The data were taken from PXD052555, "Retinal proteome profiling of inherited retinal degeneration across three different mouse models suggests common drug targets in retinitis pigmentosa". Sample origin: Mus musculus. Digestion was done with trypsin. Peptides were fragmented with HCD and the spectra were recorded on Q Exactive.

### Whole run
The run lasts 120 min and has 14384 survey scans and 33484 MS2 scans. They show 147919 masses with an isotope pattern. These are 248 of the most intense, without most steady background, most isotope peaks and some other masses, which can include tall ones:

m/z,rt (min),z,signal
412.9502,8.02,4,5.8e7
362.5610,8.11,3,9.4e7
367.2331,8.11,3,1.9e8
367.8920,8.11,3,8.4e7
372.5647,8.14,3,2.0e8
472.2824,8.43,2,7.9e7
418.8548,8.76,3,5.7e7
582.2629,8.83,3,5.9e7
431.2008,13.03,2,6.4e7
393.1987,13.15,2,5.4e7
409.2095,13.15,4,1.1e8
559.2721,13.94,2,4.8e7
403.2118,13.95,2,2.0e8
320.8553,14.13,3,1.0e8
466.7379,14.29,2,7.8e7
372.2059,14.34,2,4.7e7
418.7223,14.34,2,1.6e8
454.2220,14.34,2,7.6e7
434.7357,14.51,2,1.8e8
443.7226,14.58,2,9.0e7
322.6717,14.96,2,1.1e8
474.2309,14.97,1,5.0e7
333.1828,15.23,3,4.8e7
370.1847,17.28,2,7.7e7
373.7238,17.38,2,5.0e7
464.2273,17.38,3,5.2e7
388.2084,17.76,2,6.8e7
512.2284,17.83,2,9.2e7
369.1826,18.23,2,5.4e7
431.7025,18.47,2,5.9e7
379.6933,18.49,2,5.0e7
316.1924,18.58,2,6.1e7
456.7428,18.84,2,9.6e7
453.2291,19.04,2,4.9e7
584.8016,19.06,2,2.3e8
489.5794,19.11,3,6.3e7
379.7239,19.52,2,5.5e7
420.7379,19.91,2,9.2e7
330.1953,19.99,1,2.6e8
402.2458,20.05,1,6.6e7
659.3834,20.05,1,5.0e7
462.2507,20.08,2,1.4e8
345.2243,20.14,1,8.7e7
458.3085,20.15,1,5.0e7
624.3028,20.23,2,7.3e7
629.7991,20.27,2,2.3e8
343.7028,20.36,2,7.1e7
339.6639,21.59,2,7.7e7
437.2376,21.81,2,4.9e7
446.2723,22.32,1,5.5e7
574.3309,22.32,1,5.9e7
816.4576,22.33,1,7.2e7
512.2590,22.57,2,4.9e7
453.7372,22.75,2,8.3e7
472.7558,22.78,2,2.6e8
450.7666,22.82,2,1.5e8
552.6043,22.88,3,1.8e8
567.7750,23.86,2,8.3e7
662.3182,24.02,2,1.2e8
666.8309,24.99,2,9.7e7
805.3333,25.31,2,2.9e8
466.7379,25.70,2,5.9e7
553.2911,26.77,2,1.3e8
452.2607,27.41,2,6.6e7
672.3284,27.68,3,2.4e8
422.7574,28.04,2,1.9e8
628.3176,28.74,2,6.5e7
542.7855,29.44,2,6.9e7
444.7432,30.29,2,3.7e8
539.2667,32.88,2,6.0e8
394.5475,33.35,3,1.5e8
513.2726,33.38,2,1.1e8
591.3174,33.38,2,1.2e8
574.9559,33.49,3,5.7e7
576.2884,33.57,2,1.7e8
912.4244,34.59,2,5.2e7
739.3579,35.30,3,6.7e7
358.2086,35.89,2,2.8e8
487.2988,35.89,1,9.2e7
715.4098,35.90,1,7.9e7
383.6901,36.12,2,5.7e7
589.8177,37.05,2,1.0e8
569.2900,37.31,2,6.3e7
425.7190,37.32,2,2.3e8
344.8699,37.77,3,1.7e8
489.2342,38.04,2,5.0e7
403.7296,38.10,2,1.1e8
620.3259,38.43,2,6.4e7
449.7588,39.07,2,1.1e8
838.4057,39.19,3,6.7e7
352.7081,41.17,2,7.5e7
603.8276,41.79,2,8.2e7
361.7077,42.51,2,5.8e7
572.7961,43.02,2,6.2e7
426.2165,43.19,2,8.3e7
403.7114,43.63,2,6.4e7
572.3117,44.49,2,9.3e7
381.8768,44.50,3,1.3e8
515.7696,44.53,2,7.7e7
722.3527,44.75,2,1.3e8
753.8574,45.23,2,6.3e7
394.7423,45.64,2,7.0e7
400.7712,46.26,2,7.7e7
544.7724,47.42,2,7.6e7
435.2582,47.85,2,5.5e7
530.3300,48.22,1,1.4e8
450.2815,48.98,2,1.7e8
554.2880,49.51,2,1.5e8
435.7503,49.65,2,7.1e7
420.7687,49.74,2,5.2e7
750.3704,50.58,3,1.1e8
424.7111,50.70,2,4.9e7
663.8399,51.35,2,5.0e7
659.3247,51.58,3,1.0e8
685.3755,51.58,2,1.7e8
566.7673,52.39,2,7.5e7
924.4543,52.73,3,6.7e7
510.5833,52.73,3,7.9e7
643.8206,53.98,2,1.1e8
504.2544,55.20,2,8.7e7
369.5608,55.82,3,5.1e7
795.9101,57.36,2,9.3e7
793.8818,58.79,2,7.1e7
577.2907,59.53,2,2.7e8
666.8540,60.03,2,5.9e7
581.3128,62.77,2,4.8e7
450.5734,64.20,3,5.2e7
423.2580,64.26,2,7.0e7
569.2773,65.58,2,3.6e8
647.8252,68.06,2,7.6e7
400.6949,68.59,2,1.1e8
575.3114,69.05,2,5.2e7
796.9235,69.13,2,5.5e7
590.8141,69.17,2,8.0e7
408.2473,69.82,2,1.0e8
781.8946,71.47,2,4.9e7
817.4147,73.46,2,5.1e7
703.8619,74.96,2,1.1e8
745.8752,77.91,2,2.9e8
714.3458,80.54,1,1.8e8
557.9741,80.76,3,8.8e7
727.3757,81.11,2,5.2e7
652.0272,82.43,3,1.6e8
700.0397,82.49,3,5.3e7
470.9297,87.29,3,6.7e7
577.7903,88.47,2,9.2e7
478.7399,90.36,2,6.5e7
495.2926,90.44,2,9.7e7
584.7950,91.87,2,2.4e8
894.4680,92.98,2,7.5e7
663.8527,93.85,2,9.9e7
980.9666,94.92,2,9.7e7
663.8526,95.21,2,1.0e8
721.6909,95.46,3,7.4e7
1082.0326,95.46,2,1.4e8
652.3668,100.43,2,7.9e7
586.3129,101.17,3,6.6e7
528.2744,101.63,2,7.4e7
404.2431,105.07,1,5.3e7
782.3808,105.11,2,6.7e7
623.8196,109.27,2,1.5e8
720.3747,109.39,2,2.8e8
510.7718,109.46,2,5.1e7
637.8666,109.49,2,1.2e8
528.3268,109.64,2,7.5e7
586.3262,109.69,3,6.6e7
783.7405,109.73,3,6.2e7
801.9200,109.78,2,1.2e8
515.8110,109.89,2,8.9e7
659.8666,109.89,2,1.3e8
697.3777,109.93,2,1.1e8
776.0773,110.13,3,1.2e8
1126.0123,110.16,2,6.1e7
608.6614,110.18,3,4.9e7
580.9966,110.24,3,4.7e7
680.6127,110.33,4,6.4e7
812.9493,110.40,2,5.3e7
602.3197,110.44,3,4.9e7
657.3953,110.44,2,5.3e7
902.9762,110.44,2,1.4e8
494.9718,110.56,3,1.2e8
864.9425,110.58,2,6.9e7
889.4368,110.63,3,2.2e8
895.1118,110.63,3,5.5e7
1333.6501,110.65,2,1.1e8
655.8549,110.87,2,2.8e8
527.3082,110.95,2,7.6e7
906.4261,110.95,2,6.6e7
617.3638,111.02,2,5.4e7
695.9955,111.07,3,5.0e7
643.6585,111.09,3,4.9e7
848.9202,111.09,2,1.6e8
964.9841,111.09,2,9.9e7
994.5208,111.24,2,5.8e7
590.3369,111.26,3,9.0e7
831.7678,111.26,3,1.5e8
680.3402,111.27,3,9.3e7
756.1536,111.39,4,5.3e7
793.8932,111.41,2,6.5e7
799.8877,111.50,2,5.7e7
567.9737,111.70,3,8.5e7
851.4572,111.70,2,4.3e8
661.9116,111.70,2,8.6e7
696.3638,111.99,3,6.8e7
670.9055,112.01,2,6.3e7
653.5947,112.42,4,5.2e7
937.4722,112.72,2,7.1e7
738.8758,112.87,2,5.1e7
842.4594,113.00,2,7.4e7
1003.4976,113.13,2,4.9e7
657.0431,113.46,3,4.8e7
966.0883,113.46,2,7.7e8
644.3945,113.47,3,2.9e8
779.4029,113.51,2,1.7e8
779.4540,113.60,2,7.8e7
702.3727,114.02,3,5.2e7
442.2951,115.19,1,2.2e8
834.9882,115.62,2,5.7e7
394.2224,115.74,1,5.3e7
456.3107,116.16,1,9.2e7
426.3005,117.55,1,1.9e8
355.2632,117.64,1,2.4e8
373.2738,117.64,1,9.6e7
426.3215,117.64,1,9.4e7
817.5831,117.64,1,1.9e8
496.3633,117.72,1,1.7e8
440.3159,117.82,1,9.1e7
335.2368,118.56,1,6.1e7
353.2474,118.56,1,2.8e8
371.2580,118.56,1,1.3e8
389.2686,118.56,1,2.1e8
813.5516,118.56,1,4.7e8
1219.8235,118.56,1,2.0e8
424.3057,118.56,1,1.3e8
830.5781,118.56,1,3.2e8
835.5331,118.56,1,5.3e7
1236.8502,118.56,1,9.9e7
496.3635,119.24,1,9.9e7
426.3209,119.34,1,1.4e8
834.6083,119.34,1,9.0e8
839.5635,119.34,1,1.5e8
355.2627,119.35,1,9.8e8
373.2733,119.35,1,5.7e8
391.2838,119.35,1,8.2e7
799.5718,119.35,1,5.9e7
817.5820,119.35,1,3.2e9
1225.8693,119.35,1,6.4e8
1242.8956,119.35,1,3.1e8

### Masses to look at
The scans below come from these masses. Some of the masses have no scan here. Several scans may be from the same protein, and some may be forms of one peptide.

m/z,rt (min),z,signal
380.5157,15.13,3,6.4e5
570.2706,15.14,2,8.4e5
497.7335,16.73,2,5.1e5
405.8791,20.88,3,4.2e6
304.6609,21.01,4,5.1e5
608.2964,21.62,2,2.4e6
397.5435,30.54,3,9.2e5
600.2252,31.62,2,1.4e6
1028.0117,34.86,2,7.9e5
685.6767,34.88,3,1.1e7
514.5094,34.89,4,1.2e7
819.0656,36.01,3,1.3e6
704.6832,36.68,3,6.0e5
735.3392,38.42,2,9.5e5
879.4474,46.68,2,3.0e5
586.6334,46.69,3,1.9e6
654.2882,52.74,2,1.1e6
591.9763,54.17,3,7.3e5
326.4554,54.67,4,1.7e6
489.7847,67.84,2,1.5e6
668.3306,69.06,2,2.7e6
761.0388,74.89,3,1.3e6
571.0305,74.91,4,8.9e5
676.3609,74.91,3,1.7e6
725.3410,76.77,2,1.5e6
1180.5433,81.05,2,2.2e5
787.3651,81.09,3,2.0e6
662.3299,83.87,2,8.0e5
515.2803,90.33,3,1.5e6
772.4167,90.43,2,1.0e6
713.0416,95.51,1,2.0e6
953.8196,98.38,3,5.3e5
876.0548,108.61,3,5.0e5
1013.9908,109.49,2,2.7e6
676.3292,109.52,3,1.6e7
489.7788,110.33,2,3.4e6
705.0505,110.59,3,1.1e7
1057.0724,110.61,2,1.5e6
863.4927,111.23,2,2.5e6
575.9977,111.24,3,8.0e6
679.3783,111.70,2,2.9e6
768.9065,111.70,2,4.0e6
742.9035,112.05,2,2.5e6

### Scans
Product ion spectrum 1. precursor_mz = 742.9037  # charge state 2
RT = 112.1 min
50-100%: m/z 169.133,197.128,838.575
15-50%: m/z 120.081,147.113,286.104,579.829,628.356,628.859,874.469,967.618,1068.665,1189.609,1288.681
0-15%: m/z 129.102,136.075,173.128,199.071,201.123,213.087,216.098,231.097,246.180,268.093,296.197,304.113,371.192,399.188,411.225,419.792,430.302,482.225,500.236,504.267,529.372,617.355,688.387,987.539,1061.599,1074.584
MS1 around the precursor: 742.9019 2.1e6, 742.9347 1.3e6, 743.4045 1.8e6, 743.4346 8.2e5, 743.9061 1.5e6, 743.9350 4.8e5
Shortlist:
- PVVDSLWALEEVK	secure
Explained peaks: 129.10 (y1-H2O), 147.11 (y1), 169.13 (a2), 173.13 (SL-CO internal), 197.13 (b2), 201.12 (SL internal), 246.18 (y2), 296.20 (b3), 411.23 (b4), 504.27 (y4), 617.36 (y5), 688.39 (y6), 874.47 (y7), 987.54 (y8), 1074.58 (y9), 1189.61 (y10), 1288.68 (y11)

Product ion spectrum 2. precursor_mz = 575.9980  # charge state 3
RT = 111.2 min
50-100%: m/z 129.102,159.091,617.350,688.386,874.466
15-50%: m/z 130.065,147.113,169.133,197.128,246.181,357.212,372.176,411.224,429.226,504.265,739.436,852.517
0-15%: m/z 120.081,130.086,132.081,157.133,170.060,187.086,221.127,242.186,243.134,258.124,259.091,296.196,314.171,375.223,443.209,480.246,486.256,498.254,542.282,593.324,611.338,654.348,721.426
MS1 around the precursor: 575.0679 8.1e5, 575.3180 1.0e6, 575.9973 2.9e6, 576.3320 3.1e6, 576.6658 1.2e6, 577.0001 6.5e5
Compared with scan 1, the neutral mass is about 241.18 Da heavier. Recurring here: that scan's y1, y2, y4, y5, y6 and y7.
Shortlist:
- IKPVVDSLWALEEVK	secure
Explained peaks: 129.10 (y1-H2O), 130.09 (y1-NH3), 147.11 (y1), 159.09 (immonium W), 169.13 (PV-CO internal), 197.13 (PV internal), 242.19 (b2), 243.13 (LE internal), 246.18 (y2), 258.12 (WA internal), 259.09 (EE internal), 296.20 (PVV internal), 314.17 (VVD internal), 357.21 (y3-H2O), 372.18 (LEE internal), 375.22 (y3), 411.22 (PVVD internal), 429.23 (y7-NH3^2), 486.26 (y4-H2O), 498.25 (PVVDS internal), 504.27 (y4), 611.34 (PVVDSL internal), 617.35 (y5), 688.39 (y6), 721.43 (b7-H2O), 739.44 (b7), 852.52 (b8), 874.47 (y7)

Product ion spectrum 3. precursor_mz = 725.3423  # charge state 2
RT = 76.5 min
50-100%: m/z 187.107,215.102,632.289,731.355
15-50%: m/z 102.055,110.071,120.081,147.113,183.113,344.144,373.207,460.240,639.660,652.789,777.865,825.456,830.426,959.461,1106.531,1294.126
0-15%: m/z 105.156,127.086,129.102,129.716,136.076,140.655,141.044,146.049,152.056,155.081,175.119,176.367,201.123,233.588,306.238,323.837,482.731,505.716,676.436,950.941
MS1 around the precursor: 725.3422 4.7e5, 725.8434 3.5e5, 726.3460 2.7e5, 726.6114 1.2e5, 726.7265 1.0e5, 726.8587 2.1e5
Shortlist:
- DVEFEVVGDSPEK	secure
Explained peaks: 102.06 (immonium E), 120.08 (immonium F), 129.10 (y1-H2O), 147.11 (y1), 187.11 (a2), 215.10 (b2), 344.14 (b3), 373.21 (y3), 460.24 (y4), 632.29 (y6), 731.36 (y7), 830.43 (y8), 959.46 (y9), 1106.53 (y10)

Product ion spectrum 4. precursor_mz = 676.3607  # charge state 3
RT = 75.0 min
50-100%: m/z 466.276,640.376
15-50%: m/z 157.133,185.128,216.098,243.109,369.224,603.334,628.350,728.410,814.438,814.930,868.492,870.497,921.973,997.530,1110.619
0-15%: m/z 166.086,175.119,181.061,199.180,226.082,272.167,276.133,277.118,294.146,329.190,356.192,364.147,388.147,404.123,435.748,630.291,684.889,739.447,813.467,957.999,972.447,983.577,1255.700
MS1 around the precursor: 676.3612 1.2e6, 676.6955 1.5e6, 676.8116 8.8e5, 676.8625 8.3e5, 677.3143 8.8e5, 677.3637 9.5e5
Shortlist:
- LASQGDSIGSQLGPIHPPPR	secure
Explained peaks: 157.13 (a2), 175.12 (y1), 185.13 (b2), 216.10 (SQ internal), 272.17 (y2), 369.22 (y3), 388.15 (SQGD internal), 435.75 (y8^2), 466.28 (y4), 603.33 (y5), 628.35 (y12^2), 684.89 (y13^2), 728.41 (y14^2), 813.47 (y7), 814.44 (y16^2), 870.50 (y8), 921.97 (y18^2), 983.58 (y9), 1255.70 (y12)
Likely also present: NQLEEVPSALPR, 2+, precursor 676.86. Ions: 243.11 (b2), 356.19 (b3), 640.38 (y6), 739.45 (y7), 868.49 (y8), 997.53 (y9), 1110.62 (y10)

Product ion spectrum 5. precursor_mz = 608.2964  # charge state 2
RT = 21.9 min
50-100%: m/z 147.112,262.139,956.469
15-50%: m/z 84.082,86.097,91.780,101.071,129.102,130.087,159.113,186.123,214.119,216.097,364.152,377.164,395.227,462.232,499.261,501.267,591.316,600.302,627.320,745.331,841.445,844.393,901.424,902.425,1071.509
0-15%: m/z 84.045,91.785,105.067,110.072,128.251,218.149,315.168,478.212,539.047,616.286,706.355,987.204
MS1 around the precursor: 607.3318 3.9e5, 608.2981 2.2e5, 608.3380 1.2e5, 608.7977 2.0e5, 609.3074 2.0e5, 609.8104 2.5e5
Shortlist:
- VSQGVEDGPEAK	secure
Explained peaks: 84.05 (immonium E-H2O), 84.08 (immonium K-NH3), 101.07 (immonium Q), 129.10 (y1-H2O), 130.09 (y1-NH3), 147.11 (y1), 159.11 (a2), 218.15 (y2), 315.17 (b3), 501.27 (y5), 600.30 (b6), 616.29 (y6), 745.33 (y7), 844.39 (y8), 901.42 (y9)

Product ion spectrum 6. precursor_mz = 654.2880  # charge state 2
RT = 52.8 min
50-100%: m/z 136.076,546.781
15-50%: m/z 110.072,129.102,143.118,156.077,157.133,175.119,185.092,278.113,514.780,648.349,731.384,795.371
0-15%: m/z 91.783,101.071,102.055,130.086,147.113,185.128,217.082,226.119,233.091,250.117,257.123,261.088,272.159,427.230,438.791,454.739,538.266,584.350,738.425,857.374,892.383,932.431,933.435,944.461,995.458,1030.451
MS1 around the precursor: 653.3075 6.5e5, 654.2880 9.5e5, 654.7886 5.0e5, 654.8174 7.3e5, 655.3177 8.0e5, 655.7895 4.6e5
Shortlist:
- YNTDC[Carbamidomethyl]VQGLTH	favoured
Explained peaks: 101.07 (immonium Q), 110.07 (immonium H), 136.08 (immonium Y), 156.08 (y1), 250.12 (a2), 257.12 (y2), 261.09 (b2-NH3), 272.16 (GLT internal), 278.11 (b2), 427.23 (y4), 538.27 (y5-NH3), 1030.45 (y9)

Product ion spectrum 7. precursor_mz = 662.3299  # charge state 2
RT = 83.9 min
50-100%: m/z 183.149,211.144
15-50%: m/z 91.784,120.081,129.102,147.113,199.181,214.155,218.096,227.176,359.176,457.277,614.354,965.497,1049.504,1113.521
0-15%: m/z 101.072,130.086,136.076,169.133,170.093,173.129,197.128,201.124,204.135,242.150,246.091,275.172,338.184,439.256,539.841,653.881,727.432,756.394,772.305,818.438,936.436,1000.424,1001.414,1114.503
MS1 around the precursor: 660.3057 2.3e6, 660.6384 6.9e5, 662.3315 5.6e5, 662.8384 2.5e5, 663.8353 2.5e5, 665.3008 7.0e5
Shortlist:
- PIIDLYEEM[Oxidation]GK	secure
Explained peaks: 129.10 (y1-H2O), 130.09 (y1-NH3), 136.08 (immonium Y), 147.11 (y1), 183.15 (a2), 204.14 (y2), 211.14 (b2), 439.26 (b4), 936.44 (y8-CH4SO), 1000.42 (y8), 1113.52 (y9)

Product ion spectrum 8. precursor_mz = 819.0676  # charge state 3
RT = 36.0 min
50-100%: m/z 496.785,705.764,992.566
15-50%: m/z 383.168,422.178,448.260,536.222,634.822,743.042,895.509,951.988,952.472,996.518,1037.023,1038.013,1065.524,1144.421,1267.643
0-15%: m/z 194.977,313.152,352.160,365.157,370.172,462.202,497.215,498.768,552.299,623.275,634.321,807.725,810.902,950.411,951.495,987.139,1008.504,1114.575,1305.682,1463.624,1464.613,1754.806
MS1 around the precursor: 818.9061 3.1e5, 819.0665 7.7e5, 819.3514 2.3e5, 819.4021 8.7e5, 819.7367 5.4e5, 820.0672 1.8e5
Shortlist:
- GGGGPGGGGPGGGGASGGPSQPPGGGGPGIRK	probable
Explained peaks: 313.15 (PSQ internal), 365.16 (b6-H2O), 370.17 (GPSQ internal), 383.17 (b6), 422.18 (b7-H2O), 448.26 (y10^2), 496.79 (y11^2), 497.22 (b8), 536.22 (b9-H2O), 552.30 (y12-NH3^2), 895.51 (y10), 950.41 (b15), 951.50 (y23^2), 992.57 (y11), 1008.50 (y25^2), 1037.02 (y26^2), 1065.52 (y27^2), 1463.62 (b21)

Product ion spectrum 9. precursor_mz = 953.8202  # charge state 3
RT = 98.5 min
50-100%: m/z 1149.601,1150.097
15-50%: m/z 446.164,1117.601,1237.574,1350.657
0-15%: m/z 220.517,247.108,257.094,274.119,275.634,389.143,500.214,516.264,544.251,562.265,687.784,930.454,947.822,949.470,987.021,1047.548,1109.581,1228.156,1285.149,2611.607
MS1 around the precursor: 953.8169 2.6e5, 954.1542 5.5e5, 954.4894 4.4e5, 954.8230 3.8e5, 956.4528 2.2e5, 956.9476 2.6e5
Shortlist: not identified

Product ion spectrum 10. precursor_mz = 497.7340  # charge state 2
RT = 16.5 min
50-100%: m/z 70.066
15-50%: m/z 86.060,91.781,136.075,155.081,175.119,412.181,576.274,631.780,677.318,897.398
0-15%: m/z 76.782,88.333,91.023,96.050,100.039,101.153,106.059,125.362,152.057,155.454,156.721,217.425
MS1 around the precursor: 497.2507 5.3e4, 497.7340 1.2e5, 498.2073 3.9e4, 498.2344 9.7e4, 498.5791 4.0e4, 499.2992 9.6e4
Shortlist:
- PGYTGDQTR	secure
Explained peaks: 70.07 (immonium P), 136.08 (immonium Y), 155.08 (b2), 175.12 (y1), 412.18 (y7-NH3^2), 576.27 (y5), 677.32 (y6), 897.40 (y8)

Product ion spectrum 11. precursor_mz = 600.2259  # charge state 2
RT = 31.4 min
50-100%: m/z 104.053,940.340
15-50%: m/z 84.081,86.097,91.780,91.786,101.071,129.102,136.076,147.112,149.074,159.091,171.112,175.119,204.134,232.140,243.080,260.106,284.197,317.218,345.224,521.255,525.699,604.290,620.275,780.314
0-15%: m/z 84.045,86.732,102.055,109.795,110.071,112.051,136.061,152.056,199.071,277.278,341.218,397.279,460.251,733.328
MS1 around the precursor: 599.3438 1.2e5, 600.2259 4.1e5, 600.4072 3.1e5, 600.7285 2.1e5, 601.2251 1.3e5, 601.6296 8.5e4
Shortlist:
- MQC[Carbamidomethyl]C[Carbamidomethyl]C[Carbamidomethyl]DLGR	secure
Explained peaks: 84.05 (immonium Q-NH3), 86.10 (immonium L/I), 101.07 (immonium Q), 104.05 (immonium M), 171.11 (LG internal), 175.12 (y1), 232.14 (y2), 243.08 (b2-NH3), 260.11 (b2), 345.22 (y3), 460.25 (y4), 525.70 (y8-H2O^2), 620.28 (y5), 780.31 (y6), 940.34 (y7)

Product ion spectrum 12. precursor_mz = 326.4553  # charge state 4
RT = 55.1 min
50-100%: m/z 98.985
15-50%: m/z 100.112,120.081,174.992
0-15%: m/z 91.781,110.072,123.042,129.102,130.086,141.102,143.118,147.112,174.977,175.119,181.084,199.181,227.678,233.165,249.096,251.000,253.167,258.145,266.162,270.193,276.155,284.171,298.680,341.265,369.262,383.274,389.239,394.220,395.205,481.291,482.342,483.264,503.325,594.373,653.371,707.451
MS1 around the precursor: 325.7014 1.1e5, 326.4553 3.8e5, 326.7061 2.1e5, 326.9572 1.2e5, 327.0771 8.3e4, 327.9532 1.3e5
Shortlist:
- LLRVPAGLAQHK	secure
Explained peaks: 110.07 (immonium H), 129.10 (y1-H2O), 130.09 (y1-NH3), 147.11 (y1), 199.18 (a2), 233.17 (b4-NH3^2), 266.16 (y2-H2O), 284.17 (y2), 298.68 (y5^2), 383.27 (b3), 394.22 (y3-H2O), 395.21 (y3-NH3), 482.34 (b4), 483.26 (y4), 653.37 (y6), 707.45 (b7)

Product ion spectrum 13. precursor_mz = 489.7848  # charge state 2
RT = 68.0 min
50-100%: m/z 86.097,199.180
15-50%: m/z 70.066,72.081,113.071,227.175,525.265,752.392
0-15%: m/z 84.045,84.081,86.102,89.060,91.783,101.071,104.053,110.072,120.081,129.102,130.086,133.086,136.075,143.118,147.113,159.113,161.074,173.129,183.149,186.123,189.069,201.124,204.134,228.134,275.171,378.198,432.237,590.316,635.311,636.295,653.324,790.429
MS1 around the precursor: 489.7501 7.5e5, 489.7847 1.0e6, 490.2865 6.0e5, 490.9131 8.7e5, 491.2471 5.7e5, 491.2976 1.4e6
Shortlist:
- LIVQFGSSK	secure
Explained peaks: 72.08 (immonium V), 84.05 (immonium Q-NH3), 84.08 (immonium K-NH3), 86.10 (immonium L/I), 101.07 (immonium Q), 120.08 (immonium F), 129.10 (y1-H2O), 130.09 (y1-NH3), 147.11 (y1), 199.18 (a2), 227.18 (b2), 228.13 (VQ internal), 378.20 (y4), 525.27 (y5), 635.31 (y6-H2O), 636.30 (y6-NH3), 653.32 (y6), 752.39 (y7)

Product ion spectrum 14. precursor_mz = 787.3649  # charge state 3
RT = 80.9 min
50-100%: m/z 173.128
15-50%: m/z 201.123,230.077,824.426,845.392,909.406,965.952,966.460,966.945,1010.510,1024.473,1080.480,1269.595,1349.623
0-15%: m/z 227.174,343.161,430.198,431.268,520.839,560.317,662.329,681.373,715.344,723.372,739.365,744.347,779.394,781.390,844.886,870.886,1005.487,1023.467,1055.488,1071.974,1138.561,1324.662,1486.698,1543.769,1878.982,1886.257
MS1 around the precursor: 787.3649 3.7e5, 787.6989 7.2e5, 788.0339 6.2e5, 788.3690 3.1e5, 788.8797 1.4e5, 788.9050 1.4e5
Shortlist:
- TVNDLEDSYGQQWTYEQRK	secure
Explained peaks: 173.13 (a2), 201.12 (b2), 230.08 (ND internal), 343.16 (NDL internal), 430.20 (b4), 431.27 (y3), 560.32 (y4), 662.33 (y10^2), 723.37 (y5), 824.43 (y6), 844.89 (y13^2), 909.41 (y14^2), 965.95 (y15^2), 966.46 (y15^2 isotope), 1010.51 (y7), 1023.47 (y16^2), 1071.97 (y17-NH3^2), 1080.48 (y17^2), 1138.56 (y8), 1486.70 (y11)

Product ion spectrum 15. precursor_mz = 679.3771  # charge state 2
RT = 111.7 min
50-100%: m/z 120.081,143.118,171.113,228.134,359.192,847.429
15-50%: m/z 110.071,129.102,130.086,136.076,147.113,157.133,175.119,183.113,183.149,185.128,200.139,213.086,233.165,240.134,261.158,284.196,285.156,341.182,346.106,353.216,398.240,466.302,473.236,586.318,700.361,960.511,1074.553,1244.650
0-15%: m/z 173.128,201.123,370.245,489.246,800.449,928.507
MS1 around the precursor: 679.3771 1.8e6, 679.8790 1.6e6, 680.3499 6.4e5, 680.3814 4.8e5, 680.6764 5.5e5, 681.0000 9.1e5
Shortlist:
- IGLNLFNINPDK	secure
Explained peaks: 120.08 (immonium F), 129.10 (y1-H2O), 130.09 (y1-NH3), 143.12 (a2), 147.11 (y1), 171.11 (b2), 200.14 (LN-CO internal), 213.09 (PD internal), 228.13 (LN internal), 233.17 (LF-CO internal), 261.16 (LF internal), 284.20 (b3), 285.16 (GLN internal), 341.18 (y3-H2O), 359.19 (y3), 370.25 (a4), 398.24 (b4), 473.24 (y4), 489.25 (NLFN internal), 586.32 (y5), 700.36 (y6), 847.43 (y7), 960.51 (y8), 1074.55 (y9), 1244.65 (y11)

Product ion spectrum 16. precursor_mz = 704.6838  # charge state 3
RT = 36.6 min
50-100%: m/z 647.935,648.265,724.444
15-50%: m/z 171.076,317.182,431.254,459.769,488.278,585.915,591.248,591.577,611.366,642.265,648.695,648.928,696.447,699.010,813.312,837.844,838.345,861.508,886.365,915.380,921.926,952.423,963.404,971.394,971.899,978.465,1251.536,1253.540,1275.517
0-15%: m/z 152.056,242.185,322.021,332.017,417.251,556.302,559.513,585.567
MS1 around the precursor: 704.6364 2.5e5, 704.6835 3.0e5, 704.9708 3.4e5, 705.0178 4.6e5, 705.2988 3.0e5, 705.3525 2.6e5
Shortlist:
- [Carbamidomethyl]-RVLGQLHGGPSSC[Carbamidomethyl]SATGTNR	outside chance
Explained peaks: 431.25 (b7^2), 459.77 (b8^2), 488.28 (b9^2), 611.37 (b5), 696.45 (a6), 699.01 (precursor-NH3^3), 724.44 (b6), 861.51 (b7), 1251.54 (y13)

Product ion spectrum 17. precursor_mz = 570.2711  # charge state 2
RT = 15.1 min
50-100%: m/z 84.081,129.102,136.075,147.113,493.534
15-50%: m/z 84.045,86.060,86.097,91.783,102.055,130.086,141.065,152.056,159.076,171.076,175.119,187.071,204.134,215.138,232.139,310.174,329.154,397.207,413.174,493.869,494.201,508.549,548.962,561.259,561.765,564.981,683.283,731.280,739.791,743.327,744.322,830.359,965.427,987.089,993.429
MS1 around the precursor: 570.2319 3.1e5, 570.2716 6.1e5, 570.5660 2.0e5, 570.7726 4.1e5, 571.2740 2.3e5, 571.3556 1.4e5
Shortlist:
- GRDPTSESYK	probable
Explained peaks: 84.05 (immonium E-H2O), 84.08 (immonium K-NH3), 102.06 (immonium E), 129.10 (y1-H2O), 130.09 (y1-NH3), 136.08 (immonium Y), 147.11 (y1), 310.17 (y2), 329.15 (b3), 397.21 (y3), 561.26 (precursor-H2O^2), 561.77 (precursor-H2O^2 isotope), 743.33 (b7), 830.36 (b8), 965.43 (a9), 993.43 (b9)

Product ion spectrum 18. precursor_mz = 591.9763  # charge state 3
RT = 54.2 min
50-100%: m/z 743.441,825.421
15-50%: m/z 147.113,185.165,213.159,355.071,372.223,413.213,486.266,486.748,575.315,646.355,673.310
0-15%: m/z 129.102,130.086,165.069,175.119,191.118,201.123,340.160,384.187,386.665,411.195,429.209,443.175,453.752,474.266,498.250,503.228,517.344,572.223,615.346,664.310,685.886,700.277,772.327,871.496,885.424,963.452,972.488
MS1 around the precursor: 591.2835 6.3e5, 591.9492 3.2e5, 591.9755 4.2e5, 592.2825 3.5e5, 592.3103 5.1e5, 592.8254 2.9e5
Shortlist:
- M[Oxidation]QQVEASLQPETLRK	probable
Explained peaks: 129.10 (y1-H2O), 130.09 (y1-NH3), 147.11 (y1), 340.16 (b3-CH4SO), 372.22 (y6^2), 503.23 (b4), 517.34 (y4), 685.89 (y12^2), 743.44 (y6), 772.33 (b7-H2O), 871.50 (y7)

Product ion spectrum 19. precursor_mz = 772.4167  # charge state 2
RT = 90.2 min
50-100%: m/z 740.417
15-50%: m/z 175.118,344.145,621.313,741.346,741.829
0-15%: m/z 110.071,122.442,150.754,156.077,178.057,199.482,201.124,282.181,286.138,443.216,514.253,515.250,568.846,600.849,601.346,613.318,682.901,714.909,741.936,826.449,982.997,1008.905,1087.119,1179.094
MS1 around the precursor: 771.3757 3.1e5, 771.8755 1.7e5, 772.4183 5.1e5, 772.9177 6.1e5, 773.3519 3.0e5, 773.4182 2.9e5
Shortlist:
- DLDVAVLVGSM[Oxidation]PRR	probable
Explained peaks: 175.12 (y1), 201.12 (a2), 286.14 (DVA internal), 344.15 (b3), 443.22 (b4), 514.25 (b5), 568.85 (y11-CH4SO^2), 600.85 (y11^2), 613.32 (b6), 682.90 (y13-CH4SO^2), 714.91 (y13^2), 740.42 (precursor-CH4SO^2)

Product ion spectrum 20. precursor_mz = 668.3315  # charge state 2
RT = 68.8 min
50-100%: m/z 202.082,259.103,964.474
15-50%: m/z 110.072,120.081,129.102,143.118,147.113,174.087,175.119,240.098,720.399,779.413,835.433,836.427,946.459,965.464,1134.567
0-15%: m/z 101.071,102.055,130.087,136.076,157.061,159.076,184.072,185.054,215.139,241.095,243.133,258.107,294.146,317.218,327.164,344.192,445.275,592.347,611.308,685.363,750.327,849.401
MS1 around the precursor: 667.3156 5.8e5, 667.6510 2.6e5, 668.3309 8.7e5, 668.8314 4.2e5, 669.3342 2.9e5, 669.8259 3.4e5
Shortlist:
- NSGIEN[Deamidated]GAFQGLK	secure
Explained peaks: 101.07 (immonium Q), 102.06 (immonium E), 120.08 (immonium F), 129.10 (y1-H2O), 130.09 (y1-NH3), 147.11 (y1), 174.09 (a2), 184.07 (b2-H2O), 185.05 (b2-NH3), 202.08 (b2), 215.14 (IE-CO internal), 241.10 (b3-H2O), 243.13 (IE internal), 259.10 (b3), 317.22 (y3), 445.28 (y4), 592.35 (y5), 611.31 (y12^2), 720.40 (y7), 835.43 (y8), 946.46 (y9-H2O), 964.47 (y9), 1134.57 (y11)

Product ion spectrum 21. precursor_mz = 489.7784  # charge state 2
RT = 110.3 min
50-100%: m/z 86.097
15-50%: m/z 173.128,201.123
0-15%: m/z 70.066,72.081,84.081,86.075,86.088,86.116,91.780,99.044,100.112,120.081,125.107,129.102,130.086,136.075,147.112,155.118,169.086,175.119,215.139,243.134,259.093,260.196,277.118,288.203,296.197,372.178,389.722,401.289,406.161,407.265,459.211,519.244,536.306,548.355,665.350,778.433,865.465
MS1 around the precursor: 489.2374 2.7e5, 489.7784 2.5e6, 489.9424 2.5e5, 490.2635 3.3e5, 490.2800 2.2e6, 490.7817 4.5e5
Shortlist:
- LSLEEFIK	secure
Explained peaks: 84.08 (immonium K-NH3), 86.10 (immonium L/I), 120.08 (immonium F), 129.10 (y1-H2O), 130.09 (y1-NH3), 147.11 (y1), 173.13 (a2), 201.12 (b2), 215.14 (LE-CO internal), 243.13 (LE internal), 259.09 (EE internal), 260.20 (y2), 277.12 (EF internal), 296.20 (b3-H2O), 372.18 (LEE internal), 389.72 (y6^2), 406.16 (EEF internal), 407.27 (y3), 459.21 (SLEE internal), 519.24 (LEEF internal), 536.31 (y4), 665.35 (y5), 778.43 (y6), 865.47 (y7)

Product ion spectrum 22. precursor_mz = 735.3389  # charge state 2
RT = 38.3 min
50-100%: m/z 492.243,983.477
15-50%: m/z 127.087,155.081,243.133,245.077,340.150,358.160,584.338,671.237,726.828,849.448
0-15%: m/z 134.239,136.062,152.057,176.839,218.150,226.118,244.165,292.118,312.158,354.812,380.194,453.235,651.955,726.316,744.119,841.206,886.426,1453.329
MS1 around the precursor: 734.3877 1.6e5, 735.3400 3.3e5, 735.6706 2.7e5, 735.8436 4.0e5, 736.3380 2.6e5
Shortlist:
- EDLEPPAQDQEAK	probable
Explained peaks: 218.15 (y2), 243.13 (LE internal), 245.08 (b2), 340.15 (b3-H2O), 358.16 (b3), 492.24 (y9^2), 726.83 (precursor-NH3^2), 886.43 (y8), 983.48 (y9)

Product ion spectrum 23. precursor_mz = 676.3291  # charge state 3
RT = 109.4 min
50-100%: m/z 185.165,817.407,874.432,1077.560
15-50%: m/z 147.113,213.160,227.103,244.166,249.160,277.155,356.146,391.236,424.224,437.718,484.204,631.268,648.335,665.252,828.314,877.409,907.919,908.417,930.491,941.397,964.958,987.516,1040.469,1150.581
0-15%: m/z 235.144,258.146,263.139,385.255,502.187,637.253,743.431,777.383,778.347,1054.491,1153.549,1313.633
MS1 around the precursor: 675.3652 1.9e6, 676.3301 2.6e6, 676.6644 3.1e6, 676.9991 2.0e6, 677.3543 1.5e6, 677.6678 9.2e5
Shortlist:
- VLGFC[Carbamidomethyl]HYYLPEEQFPK	secure
Explained peaks: 147.11 (y1), 185.17 (a2), 213.16 (b2), 227.10 (PE internal), 244.17 (y2), 249.16 (YL-CO internal), 277.16 (YL internal), 356.15 (PEE internal), 391.24 (y3), 437.72 (y7^2), 484.20 (PEEQ internal), 502.19 (GFC[Carbamidomethyl]H internal), 648.34 (y5), 777.38 (y6), 874.43 (y7), 877.41 (b7), 907.92 (y14^2), 908.42 (y14^2 isotope), 987.52 (y8), 1040.47 (b8), 1150.58 (y9), 1153.55 (b9), 1313.63 (y10)

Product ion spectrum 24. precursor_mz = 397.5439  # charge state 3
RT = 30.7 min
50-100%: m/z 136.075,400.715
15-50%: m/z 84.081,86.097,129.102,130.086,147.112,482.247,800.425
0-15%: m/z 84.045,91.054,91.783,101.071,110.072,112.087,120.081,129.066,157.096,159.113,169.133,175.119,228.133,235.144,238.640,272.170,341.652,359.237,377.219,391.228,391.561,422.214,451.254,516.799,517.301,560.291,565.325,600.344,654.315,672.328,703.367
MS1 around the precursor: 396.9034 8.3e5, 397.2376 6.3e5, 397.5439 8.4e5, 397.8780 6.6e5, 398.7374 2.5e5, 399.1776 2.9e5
Shortlist:
- AGVYPERVGDK	secure
Explained peaks: 84.05 (immonium E-H2O), 84.08 (immonium K-NH3), 101.07 (a2), 112.09 (immonium R-NH3), 129.07 (b2), 129.10 (y1-H2O), 130.09 (y1-NH3), 136.08 (immonium Y), 147.11 (y1), 157.10 (GV internal), 228.13 (b3), 400.72 (y7^2), 482.25 (y8^2), 560.29 (y10^2), 654.32 (PERVGD internal), 703.37 (y6), 800.43 (y7)

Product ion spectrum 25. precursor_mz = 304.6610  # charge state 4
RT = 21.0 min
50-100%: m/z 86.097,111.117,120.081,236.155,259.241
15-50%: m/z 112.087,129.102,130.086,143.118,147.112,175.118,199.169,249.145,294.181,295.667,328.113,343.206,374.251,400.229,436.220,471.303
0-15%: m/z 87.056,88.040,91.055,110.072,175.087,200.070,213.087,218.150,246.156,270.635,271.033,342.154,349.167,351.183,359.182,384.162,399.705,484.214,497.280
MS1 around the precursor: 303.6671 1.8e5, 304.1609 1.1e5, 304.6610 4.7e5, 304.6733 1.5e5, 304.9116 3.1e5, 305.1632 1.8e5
Shortlist:
- NFRPDDPARK	secure
Explained peaks: 87.06 (a1), 88.04 (immonium D), 112.09 (immonium R-NH3), 120.08 (immonium F), 129.10 (y1-H2O), 130.09 (y1-NH3), 147.11 (y1), 236.16 (y4^2), 328.11 (PDD internal), 351.18 (y6^2), 374.25 (y3), 399.71 (y7^2), 471.30 (y4), 484.21 (RPDD internal)

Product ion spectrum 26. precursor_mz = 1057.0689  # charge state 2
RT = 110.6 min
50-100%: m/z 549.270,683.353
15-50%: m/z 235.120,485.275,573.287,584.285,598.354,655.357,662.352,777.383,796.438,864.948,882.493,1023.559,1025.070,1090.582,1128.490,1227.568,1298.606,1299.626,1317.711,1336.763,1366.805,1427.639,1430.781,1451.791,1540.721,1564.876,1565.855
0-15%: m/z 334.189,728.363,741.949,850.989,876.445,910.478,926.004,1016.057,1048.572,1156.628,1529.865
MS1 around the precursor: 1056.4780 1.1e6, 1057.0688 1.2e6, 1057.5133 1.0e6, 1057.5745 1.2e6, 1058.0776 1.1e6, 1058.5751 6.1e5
Shortlist:
- VYSPHVLNLTLVDLPGM[Oxidation]TK	secure
Explained peaks: 235.12 (PH internal), 334.19 (PHV internal), 485.28 (y5-CH4SO), 549.27 (y5), 584.29 (b5), 598.35 (y6-CH4SO), 655.36 (a6), 662.35 (y6), 683.35 (b6), 777.38 (y7), 796.44 (b7), 876.45 (y8), 882.49 (y16^2), 910.48 (b8), 926.00 (y17^2), 1023.56 (b9), 1025.07 (precursor-CH4SO^2), 1090.58 (y10), 1317.71 (y12), 1336.76 (b12), 1430.78 (y13), 1451.79 (b13), 1529.87 (y14), 1564.88 (b14)

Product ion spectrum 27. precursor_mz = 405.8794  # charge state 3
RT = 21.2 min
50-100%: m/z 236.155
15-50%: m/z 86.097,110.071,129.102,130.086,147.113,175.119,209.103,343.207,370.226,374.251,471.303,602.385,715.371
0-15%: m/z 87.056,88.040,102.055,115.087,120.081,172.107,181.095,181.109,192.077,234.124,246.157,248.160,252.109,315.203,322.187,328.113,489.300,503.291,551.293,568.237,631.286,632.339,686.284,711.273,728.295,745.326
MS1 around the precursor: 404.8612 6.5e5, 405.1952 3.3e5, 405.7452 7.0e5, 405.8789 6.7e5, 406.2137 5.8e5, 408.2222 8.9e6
Same neutral mass as scan 25, at another charge and at about the same time. Recurring here: scan 25's y1, y3, y4 and y4^2.
Shortlist:
- NFRPDDPARK	probable
Explained peaks: 87.06 (a1), 88.04 (immonium D), 120.08 (immonium F), 129.10 (y1-H2O), 130.09 (y1-NH3), 147.11 (y1), 234.12 (a2), 236.16 (y4^2), 328.11 (PDD internal), 374.25 (y3), 471.30 (y4), 551.29 (y9^2), 728.30 (b6-NH3), 745.33 (b6)

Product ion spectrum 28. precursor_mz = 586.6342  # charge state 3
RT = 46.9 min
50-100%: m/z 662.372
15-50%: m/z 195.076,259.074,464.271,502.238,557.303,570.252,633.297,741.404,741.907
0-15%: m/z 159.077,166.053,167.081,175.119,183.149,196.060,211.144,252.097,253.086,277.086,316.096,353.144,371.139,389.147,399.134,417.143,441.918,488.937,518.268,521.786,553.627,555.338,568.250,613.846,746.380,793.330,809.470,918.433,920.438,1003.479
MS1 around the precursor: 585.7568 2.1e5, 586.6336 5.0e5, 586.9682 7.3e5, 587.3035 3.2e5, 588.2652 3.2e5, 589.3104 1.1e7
Shortlist:
- EM[Oxidation]GTPLADTPTRPVTR	probable
Explained peaks: 159.08 (GT internal), 175.12 (y1), 183.15 (PL-CO internal), 211.14 (PL internal), 259.07 (b2-H2O), 277.09 (b2), 316.10 (b3-H2O), 417.14 (b4-H2O), 464.27 (y8^2), 521.79 (y9^2), 557.30 (y10^2), 613.85 (y11^2), 662.37 (y12^2), 741.40 (y14^2), 741.91 (y14^2 isotope), 809.47 (y7-NH3)

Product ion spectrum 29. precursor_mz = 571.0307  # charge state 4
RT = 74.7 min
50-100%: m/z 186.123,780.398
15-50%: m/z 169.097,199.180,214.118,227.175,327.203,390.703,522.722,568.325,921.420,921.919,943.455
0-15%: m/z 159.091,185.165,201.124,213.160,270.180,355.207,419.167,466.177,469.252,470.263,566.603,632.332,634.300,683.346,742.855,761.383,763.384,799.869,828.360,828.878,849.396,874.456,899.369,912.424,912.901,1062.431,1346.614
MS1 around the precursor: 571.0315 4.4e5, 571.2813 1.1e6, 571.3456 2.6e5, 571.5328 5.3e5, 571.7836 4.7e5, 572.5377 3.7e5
Shortlist:
- NVIIWGN[Deamidated]HSSTQYPDVNHAK	probable
- NVIIWGNHSSTQ[Deamidated]YPDVNHAK	outside chance
The doubt is over which residue is modified.
Explained peaks, assuming the first: 159.09 (immonium W), 185.17 (VI-CO internal), 186.12 (a2), 199.18 (II-CO internal), 201.12 (y2-NH3), 213.16 (VI internal), 214.12 (b2), 227.18 (II internal), 327.20 (b3), 355.21 (y3), 390.70 (y7^2), 469.25 (y4), 568.33 (y5), 683.35 (y6), 742.86 (b13-NH3^2), 763.38 (y7-NH3), 780.40 (y7), 799.87 (b14^2), 828.36 (y15^2), 912.42 (y16-H2O^2), 912.90 (y16-NH3^2), 921.42 (y16^2), 921.92 (y16^2 isotope), 943.46 (y8), 1346.61 (y12)

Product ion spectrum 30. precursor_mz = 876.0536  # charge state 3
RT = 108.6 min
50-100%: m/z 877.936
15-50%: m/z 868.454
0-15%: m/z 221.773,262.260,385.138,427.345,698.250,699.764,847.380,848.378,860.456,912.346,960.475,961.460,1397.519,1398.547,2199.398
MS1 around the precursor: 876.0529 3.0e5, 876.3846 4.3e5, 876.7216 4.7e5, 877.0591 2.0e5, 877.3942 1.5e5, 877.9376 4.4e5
Shortlist:
- QIC[Carbamidomethyl]PFGSGIIVGPDDSAVDM[Oxidation]DEC[Carbamidomethyl]K	uncertain
Explained peaks: 385.14 (GPDD internal), 698.25 (y5), 847.38 (b8), 912.35 (y7), 1397.52 (y12)

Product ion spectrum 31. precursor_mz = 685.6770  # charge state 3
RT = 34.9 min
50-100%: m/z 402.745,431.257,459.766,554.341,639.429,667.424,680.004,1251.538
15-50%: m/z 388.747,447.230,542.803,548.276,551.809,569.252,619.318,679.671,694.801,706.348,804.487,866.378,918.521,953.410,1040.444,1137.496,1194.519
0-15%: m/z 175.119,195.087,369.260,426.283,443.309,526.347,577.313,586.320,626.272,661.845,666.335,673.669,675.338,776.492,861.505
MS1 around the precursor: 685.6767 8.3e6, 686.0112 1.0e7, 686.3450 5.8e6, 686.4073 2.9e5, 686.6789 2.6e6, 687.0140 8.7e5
Shortlist:
- RVLGQLHGGPSSC[Carbamidomethyl]SATGTNR	secure
Explained peaks: 175.12 (y1), 195.09 (HG internal), 369.26 (b3), 402.75 (b7^2), 426.28 (b4), 431.26 (b8^2), 447.23 (y4), 459.77 (b9^2), 526.35 (a5), 542.80 (b11-H2O^2), 548.28 (y5), 551.81 (b11^2), 554.34 (b5), 569.25 (y11^2), 586.32 (b12-H2O^2), 619.32 (y6), 626.27 (y13^2), 639.43 (a6), 666.34 (b13-H2O^2), 667.42 (b6), 675.34 (b13^2), 679.67 (precursor-H2O^3), 680.00 (precursor-NH3^3), 694.80 (y14^2), 706.35 (y7), 776.49 (a7), 804.49 (b7), 861.51 (b8), 866.38 (y8), 918.52 (b9), 953.41 (y9), 1040.44 (y10), 1137.50 (y11), 1194.52 (y12), 1251.54 (y13)

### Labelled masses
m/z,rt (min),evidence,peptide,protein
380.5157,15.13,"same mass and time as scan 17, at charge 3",GRDPTSESYK,Sae1
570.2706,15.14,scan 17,GRDPTSESYK,Sae1
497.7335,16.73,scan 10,PGYTGDQTR,Thbs4
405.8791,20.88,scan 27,NFRPDDPARK,Dnm1
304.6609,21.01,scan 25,NFRPDDPARK,Dnm1
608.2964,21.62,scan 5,VSQGVEDGPEAK,Sae1
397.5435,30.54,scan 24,AGVYPERVGDK,Dnm1
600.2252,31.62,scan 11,MQC[Carbamidomethyl]C[Carbamidomethyl]C[Carbamidomethyl]DLGR,Fbn1
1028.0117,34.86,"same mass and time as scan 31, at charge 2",RVLGQLHGGPSSC[Carbamidomethyl]SATGTNR,"Protease 1 (P15636) of Achromobacter lyticus, a contaminant"
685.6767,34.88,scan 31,RVLGQLHGGPSSC[Carbamidomethyl]SATGTNR,"Protease 1 (P15636) of Achromobacter lyticus, a contaminant"
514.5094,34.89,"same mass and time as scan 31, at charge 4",RVLGQLHGGPSSC[Carbamidomethyl]SATGTNR,"Protease 1 (P15636) of Achromobacter lyticus, a contaminant"
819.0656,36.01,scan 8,GGGGPGGGGPGGGGASGGPSQPPGGGGPGIRK,Khsrp
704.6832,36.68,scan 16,[Carbamidomethyl]-RVLGQLHGGPSSC[Carbamidomethyl]SATGTNR (only a guess),"Protease 1 (P15636) of Achromobacter lyticus, a contaminant, if the peptide is right"
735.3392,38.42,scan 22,EDLEPPAQDQEAK,Sncg
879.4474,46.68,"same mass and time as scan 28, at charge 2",EM[Oxidation]GTPLADTPTRPVTR,Dpysl5
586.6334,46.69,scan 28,EM[Oxidation]GTPLADTPTRPVTR,Dpysl5
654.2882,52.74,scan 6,YNTDC[Carbamidomethyl]VQGLTH (uncertain),"Atp1a3, if the peptide is right"
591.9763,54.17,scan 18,M[Oxidation]QQVEASLQPETLRK,Serpina3k (or a close relative)
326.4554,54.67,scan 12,LLRVPAGLAQHK,Dcn
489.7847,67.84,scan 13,LIVQFGSSK,Wars1
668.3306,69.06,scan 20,NSGIEN[Deamidated]GAFQGLK,Dcn
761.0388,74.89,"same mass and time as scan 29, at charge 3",NVIIWGN[Deamidated]HSSTQYPDVNHAK (site uncertain),Mdh1
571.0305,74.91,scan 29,NVIIWGN[Deamidated]HSSTQYPDVNHAK (site uncertain),Mdh1
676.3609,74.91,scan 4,LASQGDSIGSQLGPIHPPPR,Khsrp
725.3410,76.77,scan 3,DVEFEVVGDSPEK,Uba2
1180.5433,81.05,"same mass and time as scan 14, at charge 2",TVNDLEDSYGQQWTYEQRK,Atp1a3
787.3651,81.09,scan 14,TVNDLEDSYGQQWTYEQRK,Atp1a3
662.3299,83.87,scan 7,PIIDLYEEM[Oxidation]GK,Cmpk1
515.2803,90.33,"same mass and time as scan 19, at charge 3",DLDVAVLVGSM[Oxidation]PRR,Mdh1
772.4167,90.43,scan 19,DLDVAVLVGSM[Oxidation]PRR,Mdh1
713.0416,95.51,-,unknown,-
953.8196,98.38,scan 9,unknown,-
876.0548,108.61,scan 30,QIC[Carbamidomethyl]PFGSGIIVGPDDSAVDM[Oxidation]DEC[Carbamidomethyl]K (uncertain),"Fbn1, if the peptide is right"
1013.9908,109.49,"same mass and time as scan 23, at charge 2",VLGFC[Carbamidomethyl]HYYLPEEQFPK,Atp1a3
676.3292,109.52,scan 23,VLGFC[Carbamidomethyl]HYYLPEEQFPK,Atp1a3
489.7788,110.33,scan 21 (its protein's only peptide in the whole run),LSLEEFIK,Hpcal1 (rests on one peptide)
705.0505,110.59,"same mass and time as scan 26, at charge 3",VYSPHVLNLTLVDLPGM[Oxidation]TK,Dnm1
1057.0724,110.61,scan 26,VYSPHVLNLTLVDLPGM[Oxidation]TK,Dnm1
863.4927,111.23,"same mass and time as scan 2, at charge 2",IKPVVDSLWALEEVK,Vat1l
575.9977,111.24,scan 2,IKPVVDSLWALEEVK,Vat1l
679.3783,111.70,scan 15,IGLNLFNINPDK,Iqsec3
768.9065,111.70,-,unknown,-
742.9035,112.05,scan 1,PVVDSLWALEEVK,Vat1l

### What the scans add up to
- Scans 1 and 2: 2 peptides of Synaptic vesicle membrane protein VAT-1 homolog-like (Vat1l, Q80TB8). These scans cover residues 345-359 of its 417 residues.
- Scans 4 and 8: 2 peptides of Far upstream element-binding protein 2 (Khsrp, Q3U0V1). These scans cover residues 41-72 and 124-143 of its 748 residues.
- Scans 5 and 17: 2 peptides of SUMO-activating enzyme subunit 1 (Sae1, Q9R1T2). These scans cover residues 188-199 and 258-267 of its 350 residues.
- Scans 12 and 20: 2 peptides of Decorin (Dcn, P28654). These scans cover residues 183-195 and 276-287 of its 354 residues.
- Scans 14 and 23: 2 peptides of Sodium/potassium-transporting ATPase subunit alpha-3 (Atp1a3, Q6PIC6). These scans cover residues 542-557 and 884-902 of its 1013 residues. Scan 6 may belong here too.
- Scans 19 and 29: 2 peptides of Malate dehydrogenase, cytoplasmic (Mdh1, P14152). These scans cover residues 80-93 and 180-199 of its 334 residues.
- Scans 24, 25, 26 and 27: 3 peptides of Dynamin-1 (Dnm1, P39053). These scans cover residues 124-142, 316-325 and 623-633 of its 867 residues.